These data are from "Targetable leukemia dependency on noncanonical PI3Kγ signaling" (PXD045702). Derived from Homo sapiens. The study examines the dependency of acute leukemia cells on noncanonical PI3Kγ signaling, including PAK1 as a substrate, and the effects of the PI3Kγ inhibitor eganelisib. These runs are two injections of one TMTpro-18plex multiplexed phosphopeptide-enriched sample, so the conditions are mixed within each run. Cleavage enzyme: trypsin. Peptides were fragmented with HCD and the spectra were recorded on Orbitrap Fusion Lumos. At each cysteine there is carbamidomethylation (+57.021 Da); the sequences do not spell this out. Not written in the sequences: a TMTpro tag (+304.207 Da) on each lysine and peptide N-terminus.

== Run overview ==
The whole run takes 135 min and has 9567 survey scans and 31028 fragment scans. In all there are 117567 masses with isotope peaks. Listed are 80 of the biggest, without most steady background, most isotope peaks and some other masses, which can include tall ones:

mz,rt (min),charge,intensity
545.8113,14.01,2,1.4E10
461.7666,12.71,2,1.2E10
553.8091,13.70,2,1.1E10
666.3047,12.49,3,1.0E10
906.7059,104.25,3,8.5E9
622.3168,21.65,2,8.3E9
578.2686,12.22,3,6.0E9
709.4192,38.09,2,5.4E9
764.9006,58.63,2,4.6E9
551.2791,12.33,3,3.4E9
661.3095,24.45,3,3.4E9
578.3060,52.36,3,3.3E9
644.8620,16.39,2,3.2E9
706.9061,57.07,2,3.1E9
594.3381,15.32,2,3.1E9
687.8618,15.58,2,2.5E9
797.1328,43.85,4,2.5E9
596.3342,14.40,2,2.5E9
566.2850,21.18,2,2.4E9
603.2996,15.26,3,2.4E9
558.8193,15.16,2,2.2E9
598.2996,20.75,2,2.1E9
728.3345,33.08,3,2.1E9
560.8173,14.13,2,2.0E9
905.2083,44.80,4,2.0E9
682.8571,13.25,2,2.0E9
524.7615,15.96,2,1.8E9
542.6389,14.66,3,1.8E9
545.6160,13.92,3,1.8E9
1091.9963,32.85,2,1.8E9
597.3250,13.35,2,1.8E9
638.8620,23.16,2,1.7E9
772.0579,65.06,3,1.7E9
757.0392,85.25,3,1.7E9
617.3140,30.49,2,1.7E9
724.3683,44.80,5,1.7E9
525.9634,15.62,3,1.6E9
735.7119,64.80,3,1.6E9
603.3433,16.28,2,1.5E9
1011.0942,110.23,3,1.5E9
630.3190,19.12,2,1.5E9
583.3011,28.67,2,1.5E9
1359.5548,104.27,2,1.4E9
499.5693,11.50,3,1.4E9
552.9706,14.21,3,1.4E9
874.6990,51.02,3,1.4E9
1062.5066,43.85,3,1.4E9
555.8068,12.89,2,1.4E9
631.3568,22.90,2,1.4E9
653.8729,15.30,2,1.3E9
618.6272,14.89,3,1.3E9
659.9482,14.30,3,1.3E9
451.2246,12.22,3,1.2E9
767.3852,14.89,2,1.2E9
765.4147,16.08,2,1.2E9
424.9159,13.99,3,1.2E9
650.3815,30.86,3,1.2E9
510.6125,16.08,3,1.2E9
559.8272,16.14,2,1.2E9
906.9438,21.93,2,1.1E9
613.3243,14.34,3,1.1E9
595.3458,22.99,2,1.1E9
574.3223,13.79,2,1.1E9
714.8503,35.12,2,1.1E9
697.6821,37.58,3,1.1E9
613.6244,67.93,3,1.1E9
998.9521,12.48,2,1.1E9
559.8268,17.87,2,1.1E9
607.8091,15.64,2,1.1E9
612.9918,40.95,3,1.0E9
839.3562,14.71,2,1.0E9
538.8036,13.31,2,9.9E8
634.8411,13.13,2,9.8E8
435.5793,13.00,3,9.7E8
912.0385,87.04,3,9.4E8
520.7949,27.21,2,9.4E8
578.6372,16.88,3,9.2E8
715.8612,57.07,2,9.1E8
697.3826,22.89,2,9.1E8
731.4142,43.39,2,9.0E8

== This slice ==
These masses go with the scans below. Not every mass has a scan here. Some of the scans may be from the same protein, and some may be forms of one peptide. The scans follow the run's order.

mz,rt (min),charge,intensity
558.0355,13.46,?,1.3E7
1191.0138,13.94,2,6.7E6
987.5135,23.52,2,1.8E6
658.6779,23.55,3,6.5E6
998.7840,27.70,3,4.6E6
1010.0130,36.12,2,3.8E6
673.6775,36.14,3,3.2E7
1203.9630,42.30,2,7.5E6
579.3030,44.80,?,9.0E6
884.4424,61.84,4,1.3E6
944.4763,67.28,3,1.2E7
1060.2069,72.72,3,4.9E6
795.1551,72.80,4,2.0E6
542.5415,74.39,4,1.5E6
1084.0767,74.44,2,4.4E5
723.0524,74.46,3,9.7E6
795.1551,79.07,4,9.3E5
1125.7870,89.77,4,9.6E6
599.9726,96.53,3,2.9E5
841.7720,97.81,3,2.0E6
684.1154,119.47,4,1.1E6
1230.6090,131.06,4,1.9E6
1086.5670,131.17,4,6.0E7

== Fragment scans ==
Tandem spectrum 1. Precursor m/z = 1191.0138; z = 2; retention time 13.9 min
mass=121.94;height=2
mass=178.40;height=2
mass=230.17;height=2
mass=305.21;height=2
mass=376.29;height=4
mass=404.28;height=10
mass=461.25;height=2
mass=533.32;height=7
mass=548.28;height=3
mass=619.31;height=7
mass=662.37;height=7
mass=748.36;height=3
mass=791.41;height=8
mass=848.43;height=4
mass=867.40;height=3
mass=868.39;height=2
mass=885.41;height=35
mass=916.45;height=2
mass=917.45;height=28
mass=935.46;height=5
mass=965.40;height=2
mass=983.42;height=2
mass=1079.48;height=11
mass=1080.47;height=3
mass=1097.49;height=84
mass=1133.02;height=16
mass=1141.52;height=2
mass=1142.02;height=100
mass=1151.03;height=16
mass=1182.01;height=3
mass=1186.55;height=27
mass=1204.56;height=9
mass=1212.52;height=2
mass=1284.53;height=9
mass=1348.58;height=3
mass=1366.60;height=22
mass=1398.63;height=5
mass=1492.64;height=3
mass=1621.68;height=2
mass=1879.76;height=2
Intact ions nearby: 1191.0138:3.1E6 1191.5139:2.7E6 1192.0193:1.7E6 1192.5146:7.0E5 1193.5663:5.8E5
Hits:
* VEEEGS(+79.97)PGDPDHEASTQGR, almost certain
Fragment annotation:
461.25  y4
548.28  y5
619.31  y6
748.36  y7
885.41  y8
1097.49  y10
1212.52  y11
1366.60  y13
404.28  b1
533.32  b2
662.37  b3
791.41  b4
848.43  b5
1284.53  b9
867.40  y8-H2O
868.39  y8-NH3
983.42  y9-NH3
1079.48  y10-H2O
1080.47  y10-NH3
1348.58  y13-H2O
1492.64  y15-H3PO4
1621.68  y16-H3PO4
1879.76  y18-H3PO4
917.45  b6-H3PO4
1186.55  b9-H3PO4
1398.63  b11-H3PO4
376.29  a1
1142.02  precursor-H3PO4 2+
1182.01  precursor-H2O 2+
305.21  cleaved tag

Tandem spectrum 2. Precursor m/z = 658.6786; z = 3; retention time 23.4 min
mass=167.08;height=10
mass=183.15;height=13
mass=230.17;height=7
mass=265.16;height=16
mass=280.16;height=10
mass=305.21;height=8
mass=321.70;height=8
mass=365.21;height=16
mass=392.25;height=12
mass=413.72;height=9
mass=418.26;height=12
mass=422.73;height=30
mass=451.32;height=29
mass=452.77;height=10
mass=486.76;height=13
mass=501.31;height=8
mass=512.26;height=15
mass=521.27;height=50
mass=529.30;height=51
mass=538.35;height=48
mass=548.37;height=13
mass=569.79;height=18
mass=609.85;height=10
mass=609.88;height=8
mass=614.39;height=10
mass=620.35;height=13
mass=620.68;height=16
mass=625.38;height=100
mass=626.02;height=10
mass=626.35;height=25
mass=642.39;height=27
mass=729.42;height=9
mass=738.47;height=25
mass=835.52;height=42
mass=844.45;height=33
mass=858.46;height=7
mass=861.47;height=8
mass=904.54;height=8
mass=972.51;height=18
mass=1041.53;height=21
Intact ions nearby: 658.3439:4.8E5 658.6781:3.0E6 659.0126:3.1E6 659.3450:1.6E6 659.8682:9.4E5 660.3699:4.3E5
Hits:
* SHISDQS(+79.97)PLSSK, almost certain
Fragment annotation:
451.32  y1
538.35  y2
625.38  y3
738.47  y4
835.52  y5
418.26  y5 2+
392.25  b1
529.30  b2
265.16  b2 2+
642.39  b3
321.70  b3 2+
729.42  b4
365.21  b4 2+
844.45  b5
422.73  b5 2+
972.51  b6
486.76  b6 2+
904.54  y6-H3PO4
452.77  y6-H3PO4 2+
413.72  b5-H2O 2+
1041.53  b7-H3PO4
521.27  b7-H3PO4 2+
569.79  b8-H3PO4 2+
501.31  a2
614.39  a3
626.02  precursor-H3PO4 3+
305.21  cleaved tag

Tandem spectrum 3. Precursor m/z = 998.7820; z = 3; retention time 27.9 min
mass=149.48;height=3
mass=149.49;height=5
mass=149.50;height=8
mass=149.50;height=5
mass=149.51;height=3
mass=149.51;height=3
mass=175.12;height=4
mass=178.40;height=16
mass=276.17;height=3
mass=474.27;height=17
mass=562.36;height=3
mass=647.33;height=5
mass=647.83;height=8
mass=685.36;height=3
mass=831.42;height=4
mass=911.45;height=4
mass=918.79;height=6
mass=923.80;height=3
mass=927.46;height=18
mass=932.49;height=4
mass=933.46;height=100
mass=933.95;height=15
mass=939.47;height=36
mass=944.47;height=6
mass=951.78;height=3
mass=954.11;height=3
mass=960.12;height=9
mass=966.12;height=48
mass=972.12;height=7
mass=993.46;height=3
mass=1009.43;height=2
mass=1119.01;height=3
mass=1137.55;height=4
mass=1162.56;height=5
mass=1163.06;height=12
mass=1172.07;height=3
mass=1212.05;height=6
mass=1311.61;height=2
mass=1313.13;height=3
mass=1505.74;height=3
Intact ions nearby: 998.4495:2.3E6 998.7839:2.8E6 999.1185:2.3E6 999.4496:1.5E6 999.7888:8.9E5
Hits: no peptide assigned

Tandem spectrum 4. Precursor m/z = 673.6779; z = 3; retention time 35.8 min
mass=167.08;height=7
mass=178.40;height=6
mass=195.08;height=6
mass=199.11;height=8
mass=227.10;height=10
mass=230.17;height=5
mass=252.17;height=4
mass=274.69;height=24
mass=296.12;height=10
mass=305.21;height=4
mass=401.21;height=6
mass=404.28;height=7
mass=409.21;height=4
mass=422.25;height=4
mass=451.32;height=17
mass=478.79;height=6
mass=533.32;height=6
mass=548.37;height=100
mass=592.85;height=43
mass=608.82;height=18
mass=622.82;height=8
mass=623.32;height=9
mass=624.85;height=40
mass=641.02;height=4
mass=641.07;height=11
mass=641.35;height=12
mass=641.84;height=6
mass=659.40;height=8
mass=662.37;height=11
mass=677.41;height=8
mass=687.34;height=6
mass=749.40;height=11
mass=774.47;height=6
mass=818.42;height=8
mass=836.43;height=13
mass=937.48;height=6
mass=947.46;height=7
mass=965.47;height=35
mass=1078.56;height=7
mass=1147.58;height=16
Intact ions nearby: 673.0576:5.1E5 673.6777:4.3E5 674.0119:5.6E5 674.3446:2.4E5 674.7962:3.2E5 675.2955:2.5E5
Hits:
* VEESSEIS(+79.97)PEPK, almost certain
Fragment annotation:
451.32  y1
548.37  y2
274.69  y2 2+
677.41  y3
774.47  y4
404.28  b1
533.32  b2
662.37  b3
749.40  b4
836.43  b5
965.47  b6
1078.56  b7
659.40  y3-H2O
422.25  y5-H3PO4 2+
478.79  y6-H3PO4 2+
818.42  b5-H2O
947.46  b6-H2O
1147.58  b8-H3PO4
937.48  a6
641.02  precursor-H3PO4 3+
199.11  internal PE-CO
227.10  internal PE
305.21  cleaved tag

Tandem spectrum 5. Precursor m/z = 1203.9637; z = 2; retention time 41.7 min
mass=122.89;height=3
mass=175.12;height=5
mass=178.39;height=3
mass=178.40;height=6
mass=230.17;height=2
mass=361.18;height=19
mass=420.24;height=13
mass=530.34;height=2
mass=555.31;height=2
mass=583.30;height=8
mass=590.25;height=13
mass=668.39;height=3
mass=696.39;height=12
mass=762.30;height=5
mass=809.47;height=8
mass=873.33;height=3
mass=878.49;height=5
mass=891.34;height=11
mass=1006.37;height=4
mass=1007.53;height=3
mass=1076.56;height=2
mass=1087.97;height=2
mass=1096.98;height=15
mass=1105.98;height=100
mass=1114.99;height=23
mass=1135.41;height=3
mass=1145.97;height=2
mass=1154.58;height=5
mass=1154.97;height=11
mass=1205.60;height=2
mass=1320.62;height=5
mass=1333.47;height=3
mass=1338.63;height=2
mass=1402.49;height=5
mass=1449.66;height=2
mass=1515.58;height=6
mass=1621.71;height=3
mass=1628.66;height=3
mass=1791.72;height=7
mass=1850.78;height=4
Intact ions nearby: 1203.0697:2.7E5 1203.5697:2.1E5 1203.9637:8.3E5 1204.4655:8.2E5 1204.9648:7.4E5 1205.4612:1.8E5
Hits:
* DYLLS(+79.97)ES(+79.97)EDEGDNDGER, almost certain
Fragment annotation:
175.12  y1
361.18  y3
590.25  y5
762.30  y7
891.34  y8
1006.37  y9
1135.41  y10
420.24  b1
583.30  b2
696.39  b3
809.47  b4
873.33  y8-H2O
1333.47  y12-H3PO4
878.49  b5-H3PO4
1007.53  b6-H3PO4
555.31  a2
668.39  a3
1154.97  precursor-H3PO4 2+

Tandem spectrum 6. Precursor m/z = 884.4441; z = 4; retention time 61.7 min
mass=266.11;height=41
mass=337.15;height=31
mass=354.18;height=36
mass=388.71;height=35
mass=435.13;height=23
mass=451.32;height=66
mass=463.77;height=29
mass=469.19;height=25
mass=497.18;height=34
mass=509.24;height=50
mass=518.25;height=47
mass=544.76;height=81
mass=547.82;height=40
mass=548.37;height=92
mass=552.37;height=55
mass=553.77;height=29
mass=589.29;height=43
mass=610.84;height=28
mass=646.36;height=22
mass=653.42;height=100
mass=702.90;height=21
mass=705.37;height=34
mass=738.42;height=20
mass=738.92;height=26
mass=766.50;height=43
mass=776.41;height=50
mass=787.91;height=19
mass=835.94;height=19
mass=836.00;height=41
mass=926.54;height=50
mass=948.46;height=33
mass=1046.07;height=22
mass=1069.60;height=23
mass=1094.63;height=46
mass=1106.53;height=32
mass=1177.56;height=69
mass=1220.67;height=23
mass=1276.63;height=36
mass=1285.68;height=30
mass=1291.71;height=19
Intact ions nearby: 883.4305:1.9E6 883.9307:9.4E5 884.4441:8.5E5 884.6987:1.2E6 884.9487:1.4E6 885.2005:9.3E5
Hits:
* VDEGAGDSAAVASGGAQTLALAGS(+79.97)PAPSGHPK, highly likely
Fragment annotation:
451.32  y1
548.37  y2
926.54  y6
463.77  y6 2+
1094.63  y8
547.82  y8 2+
705.37  b4
776.41  b5
948.46  b7
1106.53  b9
1177.56  b10
1276.63  b11
1220.67  y10-H3PO4
610.84  y10-H3PO4 2+
1291.71  y11-H3PO4
646.36  y11-H3PO4 2+
702.90  y12-H3PO4 2+
738.42  y13-H3PO4 2+
738.92  y13-H3PO4 2+ isotope

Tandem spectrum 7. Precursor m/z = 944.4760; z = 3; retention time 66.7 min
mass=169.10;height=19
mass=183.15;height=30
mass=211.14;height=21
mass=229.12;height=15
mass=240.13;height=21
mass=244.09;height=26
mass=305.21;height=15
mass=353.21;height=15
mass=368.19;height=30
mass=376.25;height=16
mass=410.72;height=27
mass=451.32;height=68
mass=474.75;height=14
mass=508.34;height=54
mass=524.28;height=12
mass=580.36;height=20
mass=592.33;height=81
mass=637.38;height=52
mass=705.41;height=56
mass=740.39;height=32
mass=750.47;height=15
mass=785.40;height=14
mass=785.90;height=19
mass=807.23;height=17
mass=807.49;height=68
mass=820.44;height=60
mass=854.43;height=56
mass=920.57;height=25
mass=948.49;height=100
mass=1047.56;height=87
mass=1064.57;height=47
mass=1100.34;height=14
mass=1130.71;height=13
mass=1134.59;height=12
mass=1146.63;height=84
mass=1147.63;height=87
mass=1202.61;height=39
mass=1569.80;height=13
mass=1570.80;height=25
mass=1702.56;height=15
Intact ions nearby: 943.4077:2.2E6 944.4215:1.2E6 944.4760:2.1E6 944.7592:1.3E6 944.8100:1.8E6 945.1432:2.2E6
Hits:
* ASEIDQVVPAAQSS(+79.97)PINCEK, more likely than not
* ASEIDQVVPAAQS(+79.97)SPINCEK, less likely
Fragment annotation (top candidate):
451.32  y1
580.36  y2
740.39  y3
854.43  y4
1064.57  y6
376.25  b1
592.33  b3
705.41  b4
820.44  b5
948.49  b6
1047.56  b7
1146.63  b8
169.10  internal PA
183.15  internal PI-CO
211.14  internal PI
229.12  internal ID
240.13  internal PAA
244.09  internal DQ
368.19  internal PAAQ
305.21  cleaved tag
1147.63  b8 isotope

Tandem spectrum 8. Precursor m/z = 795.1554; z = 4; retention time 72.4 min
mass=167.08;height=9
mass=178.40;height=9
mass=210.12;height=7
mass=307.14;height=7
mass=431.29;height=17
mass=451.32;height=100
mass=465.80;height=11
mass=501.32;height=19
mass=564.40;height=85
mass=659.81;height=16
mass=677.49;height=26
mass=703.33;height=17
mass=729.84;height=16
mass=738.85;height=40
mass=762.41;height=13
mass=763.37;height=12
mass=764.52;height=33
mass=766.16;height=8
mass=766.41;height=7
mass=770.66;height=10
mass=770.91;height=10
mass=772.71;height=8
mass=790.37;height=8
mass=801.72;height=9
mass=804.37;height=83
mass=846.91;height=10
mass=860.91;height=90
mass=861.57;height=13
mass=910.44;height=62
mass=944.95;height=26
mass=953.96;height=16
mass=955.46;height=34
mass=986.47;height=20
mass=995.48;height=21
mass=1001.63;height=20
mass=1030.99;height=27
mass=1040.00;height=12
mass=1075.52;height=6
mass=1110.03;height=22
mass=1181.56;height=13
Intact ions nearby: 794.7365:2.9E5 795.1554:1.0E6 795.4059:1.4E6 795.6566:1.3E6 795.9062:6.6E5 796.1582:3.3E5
Hits:
* SSSSSSQPEHSAMLVSTAAS(+79.97)PSLIK, almost certain
Fragment annotation:
451.32  y1
564.40  y2
677.49  y3
764.52  y4
861.57  y5
431.29  y5 2+
955.46  b7
1181.56  b9
659.81  b10 2+
703.33  b11 2+
738.85  b12 2+
804.37  b13 2+
860.91  b14 2+
910.44  b15 2+
953.96  b16 2+
1040.00  b18 2+
1075.52  b19 2+
465.80  y6-H3PO4 2+
1001.63  y7-H3PO4
501.32  y7-H3PO4 2+
729.84  b12-H2O 2+
944.95  b16-H2O 2+
995.48  b17-H2O 2+
1030.99  b18-H2O 2+
1110.03  b20-H3PO4 2+
770.66  precursor-H3PO4 4+
770.91  precursor-H3PO4 4+ isotope

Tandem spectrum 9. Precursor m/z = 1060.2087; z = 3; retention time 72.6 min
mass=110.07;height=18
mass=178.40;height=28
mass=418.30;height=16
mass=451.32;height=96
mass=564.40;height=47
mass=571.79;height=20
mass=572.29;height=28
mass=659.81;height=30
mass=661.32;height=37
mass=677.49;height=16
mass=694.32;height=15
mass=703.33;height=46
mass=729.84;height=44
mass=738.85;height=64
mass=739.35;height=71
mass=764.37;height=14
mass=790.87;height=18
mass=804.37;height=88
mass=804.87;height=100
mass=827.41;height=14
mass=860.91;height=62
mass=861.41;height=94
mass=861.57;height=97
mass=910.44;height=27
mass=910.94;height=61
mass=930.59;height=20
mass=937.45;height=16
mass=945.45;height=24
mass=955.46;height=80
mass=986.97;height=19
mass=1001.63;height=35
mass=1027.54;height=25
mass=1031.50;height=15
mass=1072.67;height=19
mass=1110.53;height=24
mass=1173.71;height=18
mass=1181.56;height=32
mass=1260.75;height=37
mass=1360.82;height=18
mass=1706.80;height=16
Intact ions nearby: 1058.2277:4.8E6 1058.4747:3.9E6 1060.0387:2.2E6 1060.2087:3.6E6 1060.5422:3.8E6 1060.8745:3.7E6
Hits:
* SSSSSSQPEHSAMLVSTAAS(+79.97)PSLIK at M+1, almost certain
Fragment annotation:
451.32  y1
564.40  y2
677.49  y3
861.57  y5
827.41  b6
955.46  b7
1181.56  b9
659.81  b10 2+
703.33  b11 2+
738.85  b12 2+
804.37  b13 2+
860.91  b14 2+
910.44  b15 2+
930.59  y6-H3PO4
1001.63  y7-H3PO4
1072.67  y8-H3PO4
1173.71  y9-H3PO4
1260.75  y10-H3PO4
937.45  b7-H2O
694.32  b11-H2O 2+
729.84  b12-H2O 2+
945.45  b16-NH3 2+
1031.50  b18-NH3 2+
110.07  imm H
739.35  b12 2+ isotope
804.87  b13 2+ isotope
861.41  b14 2+ isotope
910.94  b15 2+ isotope

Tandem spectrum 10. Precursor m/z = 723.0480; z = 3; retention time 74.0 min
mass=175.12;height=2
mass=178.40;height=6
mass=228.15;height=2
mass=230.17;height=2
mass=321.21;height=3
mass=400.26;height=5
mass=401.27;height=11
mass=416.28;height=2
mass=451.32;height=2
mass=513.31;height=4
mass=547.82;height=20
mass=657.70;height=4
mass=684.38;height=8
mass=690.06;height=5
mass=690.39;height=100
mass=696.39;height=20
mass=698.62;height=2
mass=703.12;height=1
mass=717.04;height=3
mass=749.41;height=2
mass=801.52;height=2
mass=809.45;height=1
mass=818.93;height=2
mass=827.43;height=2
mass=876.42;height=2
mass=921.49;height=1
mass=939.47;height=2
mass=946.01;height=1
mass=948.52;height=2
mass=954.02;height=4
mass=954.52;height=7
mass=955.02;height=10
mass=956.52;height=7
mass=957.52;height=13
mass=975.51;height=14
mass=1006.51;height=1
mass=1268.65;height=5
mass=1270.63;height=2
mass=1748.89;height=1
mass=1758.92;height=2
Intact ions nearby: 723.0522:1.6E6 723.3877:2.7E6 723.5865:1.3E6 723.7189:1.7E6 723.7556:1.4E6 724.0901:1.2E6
Hits:
* FQETEFLS(+79.97)PPRK, highly likely
Fragment annotation:
451.32  y1
801.52  y4
401.27  y4 2+
939.47  b5
809.45  y11-H3PO4 2+
1268.65  b8-H3PO4
690.39  precursor-H3PO4 3+
717.04  precursor-H2O 3+

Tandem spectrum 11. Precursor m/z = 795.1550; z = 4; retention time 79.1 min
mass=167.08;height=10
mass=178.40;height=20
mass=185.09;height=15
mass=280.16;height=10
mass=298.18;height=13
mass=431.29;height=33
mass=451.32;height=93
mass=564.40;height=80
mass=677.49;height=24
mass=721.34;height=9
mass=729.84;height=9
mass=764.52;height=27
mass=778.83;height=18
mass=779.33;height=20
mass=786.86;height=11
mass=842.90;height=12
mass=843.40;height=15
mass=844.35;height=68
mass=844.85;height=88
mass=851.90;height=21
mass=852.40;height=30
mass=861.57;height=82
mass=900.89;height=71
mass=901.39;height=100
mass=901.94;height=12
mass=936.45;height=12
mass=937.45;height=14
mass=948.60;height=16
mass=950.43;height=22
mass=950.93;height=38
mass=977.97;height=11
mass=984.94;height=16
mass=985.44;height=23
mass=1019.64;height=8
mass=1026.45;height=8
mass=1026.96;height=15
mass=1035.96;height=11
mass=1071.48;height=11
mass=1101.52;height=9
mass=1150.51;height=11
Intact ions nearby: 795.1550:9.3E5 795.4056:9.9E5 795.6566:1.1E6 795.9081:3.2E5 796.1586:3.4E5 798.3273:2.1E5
Hits:
* SS(+79.97)SSSSQPEHSAMLVSTAASPSLIK, less likely
* SSS(+79.97)SSSQPEHSAMLVSTAASPSLIK, less likely
* SSSS(+79.97)SSQPEHSAMLVSTAASPSLIK, less likely
* S(+79.97)SSSSSQPEHSAMLVSTAASPSLIK, less likely
Fragment annotation (top candidate):
451.32  y1
564.40  y2
677.49  y3
764.52  y4
861.57  y5
431.29  y5 2+
948.60  y6
1019.64  y7
778.83  b12 2+
844.35  b13 2+
900.89  b14 2+
950.43  b15 2+
937.45  b7-H3PO4
729.84  b12-H3PO4 2+
851.90  b14-H3PO4 2+
984.94  b16-H2O 2+
1035.96  b17-NH3 2+
1071.48  b18-NH3 2+
1150.51  b20-NH3 2+
167.08  internal SP-H2O
185.09  internal SP
280.16  internal PSL-H2O
298.18  internal PSL
779.33  b12 2+ isotope
844.85  b13 2+ isotope
852.40  b14-H3PO4 2+ isotope
901.39  b14 2+ isotope
950.93  b15 2+ isotope
985.44  b16-H2O 2+ isotope

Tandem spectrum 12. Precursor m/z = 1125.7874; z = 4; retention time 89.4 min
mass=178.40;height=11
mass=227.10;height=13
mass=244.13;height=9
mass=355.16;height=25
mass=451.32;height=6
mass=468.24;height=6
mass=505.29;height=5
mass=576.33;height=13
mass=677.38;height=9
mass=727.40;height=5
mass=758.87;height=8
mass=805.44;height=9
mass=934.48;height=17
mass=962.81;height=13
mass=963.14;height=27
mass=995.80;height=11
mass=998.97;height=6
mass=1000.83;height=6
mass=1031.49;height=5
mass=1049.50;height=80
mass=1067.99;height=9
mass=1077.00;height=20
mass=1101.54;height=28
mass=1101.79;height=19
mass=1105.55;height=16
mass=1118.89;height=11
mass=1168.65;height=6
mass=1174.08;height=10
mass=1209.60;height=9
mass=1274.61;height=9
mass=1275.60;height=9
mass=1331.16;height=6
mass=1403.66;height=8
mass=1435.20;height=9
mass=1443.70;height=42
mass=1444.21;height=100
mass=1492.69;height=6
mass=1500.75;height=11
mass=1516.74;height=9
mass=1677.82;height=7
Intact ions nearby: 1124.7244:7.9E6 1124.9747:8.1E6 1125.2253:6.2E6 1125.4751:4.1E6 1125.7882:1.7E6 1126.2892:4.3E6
Hits:
* EAATQEDPEQLPELEAHGVS(+79.97)ESEGEERPVAEEEILLR, about even
* EAATQEDPEQLPELEAHGVSES(+79.97)EGEERPVAEEEILLR, about even
Fragment annotation (top candidate):
1168.65  y10
727.40  y12 2+
1492.69  y26 2+
505.29  b2
576.33  b3
677.38  b4
805.44  b5
934.48  b6
1049.50  b7
1275.60  b9
1403.66  b10
1516.74  b11
1105.55  y20-H3PO4 2+
1174.08  y21-H3PO4 2+
1443.70  y26-H3PO4 2+
1031.49  b7-H2O
1209.60  b20-H3PO4 2+
227.10  internal PE
244.13  internal AAT
355.16  internal PEQ
468.24  internal PEQL
1444.21  y26-H3PO4 2+ isotope

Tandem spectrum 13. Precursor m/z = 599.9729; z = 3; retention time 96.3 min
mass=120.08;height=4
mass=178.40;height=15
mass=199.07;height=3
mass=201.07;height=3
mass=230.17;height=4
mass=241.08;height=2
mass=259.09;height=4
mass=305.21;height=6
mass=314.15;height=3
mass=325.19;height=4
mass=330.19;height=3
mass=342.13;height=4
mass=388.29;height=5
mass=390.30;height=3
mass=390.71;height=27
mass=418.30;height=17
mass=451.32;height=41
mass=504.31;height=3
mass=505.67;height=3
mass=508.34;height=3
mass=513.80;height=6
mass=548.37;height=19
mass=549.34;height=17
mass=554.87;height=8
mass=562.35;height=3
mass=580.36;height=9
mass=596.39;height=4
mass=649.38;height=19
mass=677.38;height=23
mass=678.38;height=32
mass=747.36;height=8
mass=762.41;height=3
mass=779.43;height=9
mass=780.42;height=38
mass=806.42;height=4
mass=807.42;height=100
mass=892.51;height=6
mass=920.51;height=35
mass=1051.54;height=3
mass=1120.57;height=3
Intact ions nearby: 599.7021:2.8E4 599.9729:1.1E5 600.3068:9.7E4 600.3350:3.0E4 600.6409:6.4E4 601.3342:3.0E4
Hits:
* LMEEIMS(+79.97)EK, almost certain
Fragment annotation:
451.32  y1
580.36  y2
747.36  y3
418.30  b1
549.34  b2
678.38  b3
807.42  b4
920.51  b5
1051.54  b6
562.35  y2-H2O
649.38  y3-H3PO4
325.19  y3-H3PO4 2+
780.42  y4-H3PO4
390.71  y4-H3PO4 2+
1120.57  b7-H3PO4
390.30  a1
779.43  a4
892.51  a5
241.08  internal EE-H2O
259.09  internal EE
305.21  cleaved tag

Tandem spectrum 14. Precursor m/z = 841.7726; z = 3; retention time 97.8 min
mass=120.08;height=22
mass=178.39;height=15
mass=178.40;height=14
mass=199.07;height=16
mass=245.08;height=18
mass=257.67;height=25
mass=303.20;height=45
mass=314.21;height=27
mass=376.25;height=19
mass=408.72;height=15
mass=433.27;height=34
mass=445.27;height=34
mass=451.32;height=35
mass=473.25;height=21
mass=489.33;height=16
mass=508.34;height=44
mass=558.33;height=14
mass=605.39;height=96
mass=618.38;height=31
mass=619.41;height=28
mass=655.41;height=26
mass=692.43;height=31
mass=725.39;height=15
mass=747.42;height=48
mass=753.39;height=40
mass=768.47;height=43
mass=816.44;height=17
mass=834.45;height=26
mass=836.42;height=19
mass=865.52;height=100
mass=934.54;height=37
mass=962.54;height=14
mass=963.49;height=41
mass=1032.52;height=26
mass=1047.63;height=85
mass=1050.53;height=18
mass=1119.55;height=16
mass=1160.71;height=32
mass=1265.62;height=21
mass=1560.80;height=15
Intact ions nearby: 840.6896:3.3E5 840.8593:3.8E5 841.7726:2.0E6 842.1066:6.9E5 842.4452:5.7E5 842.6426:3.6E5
Hits:
* ALEESESSQLIS(+79.97)PPLAQAIR, almost certain
Fragment annotation:
558.33  y5
768.47  y7
865.52  y8
433.27  y8 2+
1032.52  y9
1560.80  y14
376.25  b1
489.33  b2
618.38  b3
747.42  b4
834.45  b5
963.49  b6
1050.53  b7
1265.62  b9
934.54  y9-H3PO4
1047.63  y10-H3PO4
1160.71  y11-H3PO4
836.42  y15-H2O 2+
816.44  b5-H2O
1119.55  b8-H2O

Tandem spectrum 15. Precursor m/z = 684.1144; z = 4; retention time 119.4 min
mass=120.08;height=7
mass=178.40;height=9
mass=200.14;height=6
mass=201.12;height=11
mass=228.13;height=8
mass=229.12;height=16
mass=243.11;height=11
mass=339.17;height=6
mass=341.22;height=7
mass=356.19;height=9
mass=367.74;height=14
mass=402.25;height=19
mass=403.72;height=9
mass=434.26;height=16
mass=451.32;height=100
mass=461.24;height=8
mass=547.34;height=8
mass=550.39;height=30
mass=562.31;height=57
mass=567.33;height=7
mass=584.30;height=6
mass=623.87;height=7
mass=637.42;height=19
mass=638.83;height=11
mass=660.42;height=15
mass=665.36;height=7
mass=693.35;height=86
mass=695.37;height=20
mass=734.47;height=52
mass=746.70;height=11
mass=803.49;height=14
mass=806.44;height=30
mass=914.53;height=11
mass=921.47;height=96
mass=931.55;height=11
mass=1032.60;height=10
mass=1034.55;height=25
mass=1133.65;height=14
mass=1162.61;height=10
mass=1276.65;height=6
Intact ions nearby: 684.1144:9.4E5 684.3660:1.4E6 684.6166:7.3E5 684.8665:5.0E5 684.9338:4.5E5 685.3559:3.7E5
Hits:
* EQMIDLQNLLTTQS(+79.97)PSVK, almost certain
Fragment annotation:
451.32  y1
550.39  y2
637.42  y3
734.47  y4
367.74  y4 2+
434.26  b1
562.31  b2
693.35  b3
806.44  b4
921.47  b5
1034.55  b6
1162.61  b7
1276.65  b8
803.49  y5-H3PO4
402.25  y5-H3PO4 2+
931.55  y6-H3PO4
1032.60  y7-H3PO4
1133.65  y8-H3PO4
567.33  y8-H3PO4 2+
623.87  y9-H3PO4 2+
665.36  a3
200.14  internal NL-CO
201.12  internal ID-CO
228.13  internal NL
229.12  internal ID
243.11  internal QN
341.22  internal NLL
356.19  internal LQN

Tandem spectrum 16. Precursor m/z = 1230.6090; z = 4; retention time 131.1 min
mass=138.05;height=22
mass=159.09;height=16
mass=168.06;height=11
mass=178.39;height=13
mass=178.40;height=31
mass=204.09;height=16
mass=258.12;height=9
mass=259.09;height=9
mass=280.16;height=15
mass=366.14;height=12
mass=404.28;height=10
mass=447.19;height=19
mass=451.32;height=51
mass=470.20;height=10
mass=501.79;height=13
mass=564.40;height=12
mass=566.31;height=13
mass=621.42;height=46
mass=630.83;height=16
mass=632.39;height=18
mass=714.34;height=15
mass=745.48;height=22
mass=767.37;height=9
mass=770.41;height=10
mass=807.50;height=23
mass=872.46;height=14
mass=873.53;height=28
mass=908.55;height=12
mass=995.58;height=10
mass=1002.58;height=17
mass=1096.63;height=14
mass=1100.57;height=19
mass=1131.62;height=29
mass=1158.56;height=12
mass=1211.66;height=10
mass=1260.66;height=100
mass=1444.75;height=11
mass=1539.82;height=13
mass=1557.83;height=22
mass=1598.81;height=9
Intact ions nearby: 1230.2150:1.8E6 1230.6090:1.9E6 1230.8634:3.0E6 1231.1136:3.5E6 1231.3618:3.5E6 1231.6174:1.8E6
Hits:
* VLDIQEEEPSIWAETIPYGEPGISS(+79.97)PVSGGWDTSTWGLK, more likely than not
* VLDIQEEEPSIWAETIPYGEPGIS(+79.97)SPVSGGWDTSTWGLK, less likely
Fragment annotation (top candidate):
451.32  y1
564.40  y2
621.42  y3
807.50  y4
908.55  y5
995.58  y6
1096.63  y7
1211.66  y8
1598.81  y12
1158.56  y19 2+
404.28  b1
632.39  b3
745.48  b4
873.53  b5
1002.58  b6
1131.62  b7
1260.66  b8
1444.75  b10
1557.83  b11
1539.82  b11-H2O
258.12  internal WA
259.09  internal EE
447.19  internal PYGE
159.09  imm W

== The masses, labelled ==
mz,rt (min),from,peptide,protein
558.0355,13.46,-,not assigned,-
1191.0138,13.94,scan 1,VEEEGS(+79.97)PGDPDHEASTQGR,OGFR
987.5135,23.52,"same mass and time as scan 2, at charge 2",SHISDQS(+79.97)PLSSK,TMPO
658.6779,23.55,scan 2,SHISDQS(+79.97)PLSSK,TMPO
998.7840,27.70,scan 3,not assigned,-
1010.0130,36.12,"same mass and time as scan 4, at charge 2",VEESSEIS(+79.97)PEPK,USP1
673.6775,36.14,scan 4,VEESSEIS(+79.97)PEPK,USP1
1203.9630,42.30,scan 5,DYLLS(+79.97)ES(+79.97)EDEGDNDGER,UTP14A
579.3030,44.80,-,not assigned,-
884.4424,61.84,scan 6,VDEGAGDSAAVASGGAQTLALAGS(+79.97)PAPSGHPK,OGFR
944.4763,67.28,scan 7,ASEIDQVVPAAQSS(+79.97)PINCEK (site uncertain),USP1
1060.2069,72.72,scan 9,SSSSSSQPEHSAMLVSTAAS(+79.97)PSLIK at M+1,TMPO
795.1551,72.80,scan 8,SSSSSSQPEHSAMLVSTAAS(+79.97)PSLIK,TMPO
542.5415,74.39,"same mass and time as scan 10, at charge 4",FQETEFLS(+79.97)PPRK,TMPO
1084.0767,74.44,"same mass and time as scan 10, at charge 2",FQETEFLS(+79.97)PPRK,TMPO
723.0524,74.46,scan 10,FQETEFLS(+79.97)PPRK,TMPO
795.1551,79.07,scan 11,SS(+79.97)SSSSQPEHSAMLVSTAASPSLIK (only a guess),"TMPO, if the peptide is right"
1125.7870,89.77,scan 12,EAATQEDPEQLPELEAHGVS(+79.97)ESEGEERPVAEEEILLR (site uncertain),UTP14A
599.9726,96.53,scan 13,LMEEIMS(+79.97)EK,DDX5
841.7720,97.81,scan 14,ALEESESSQLIS(+79.97)PPLAQAIR,TMPO
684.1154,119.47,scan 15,EQMIDLQNLLTTQS(+79.97)PSVK,UTP14A
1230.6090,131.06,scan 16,VLDIQEEEPSIWAETIPYGEPGISS(+79.97)PVSGGWDTSTWGLK (site uncertain),TMF1
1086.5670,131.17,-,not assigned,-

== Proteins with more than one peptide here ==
- Scans 1 and 6: 2 peptides of Opioid growth factor receptor (OGFR, Q9NZT2). These scans cover residues 310-328 and 461-492 of its 677 residues.
- Scans 2, 8, 9, 10 and 14: 4 peptides of Lamina-associated polypeptide 2, isoform alpha (TMPO, P42166). These scans cover residues 291-315, 345-356, 359-378 and 417-428 of its 694 residues. Scan 11 may belong here too.
- Scans 4 and 7: 2 peptides of Ubiquitin carboxyl-terminal hydrolase 1 (USP1, O94782). These scans cover residues 54-73 and 468-479 of its 785 residues.
- Scans 5, 12 and 15: 3 peptides of U3 small nucleolar RNA-associated protein 14 homolog A (UTP14A, Q9BVJ6). These scans cover residues 25-41, 386-422 and 556-573 of its 771 residues.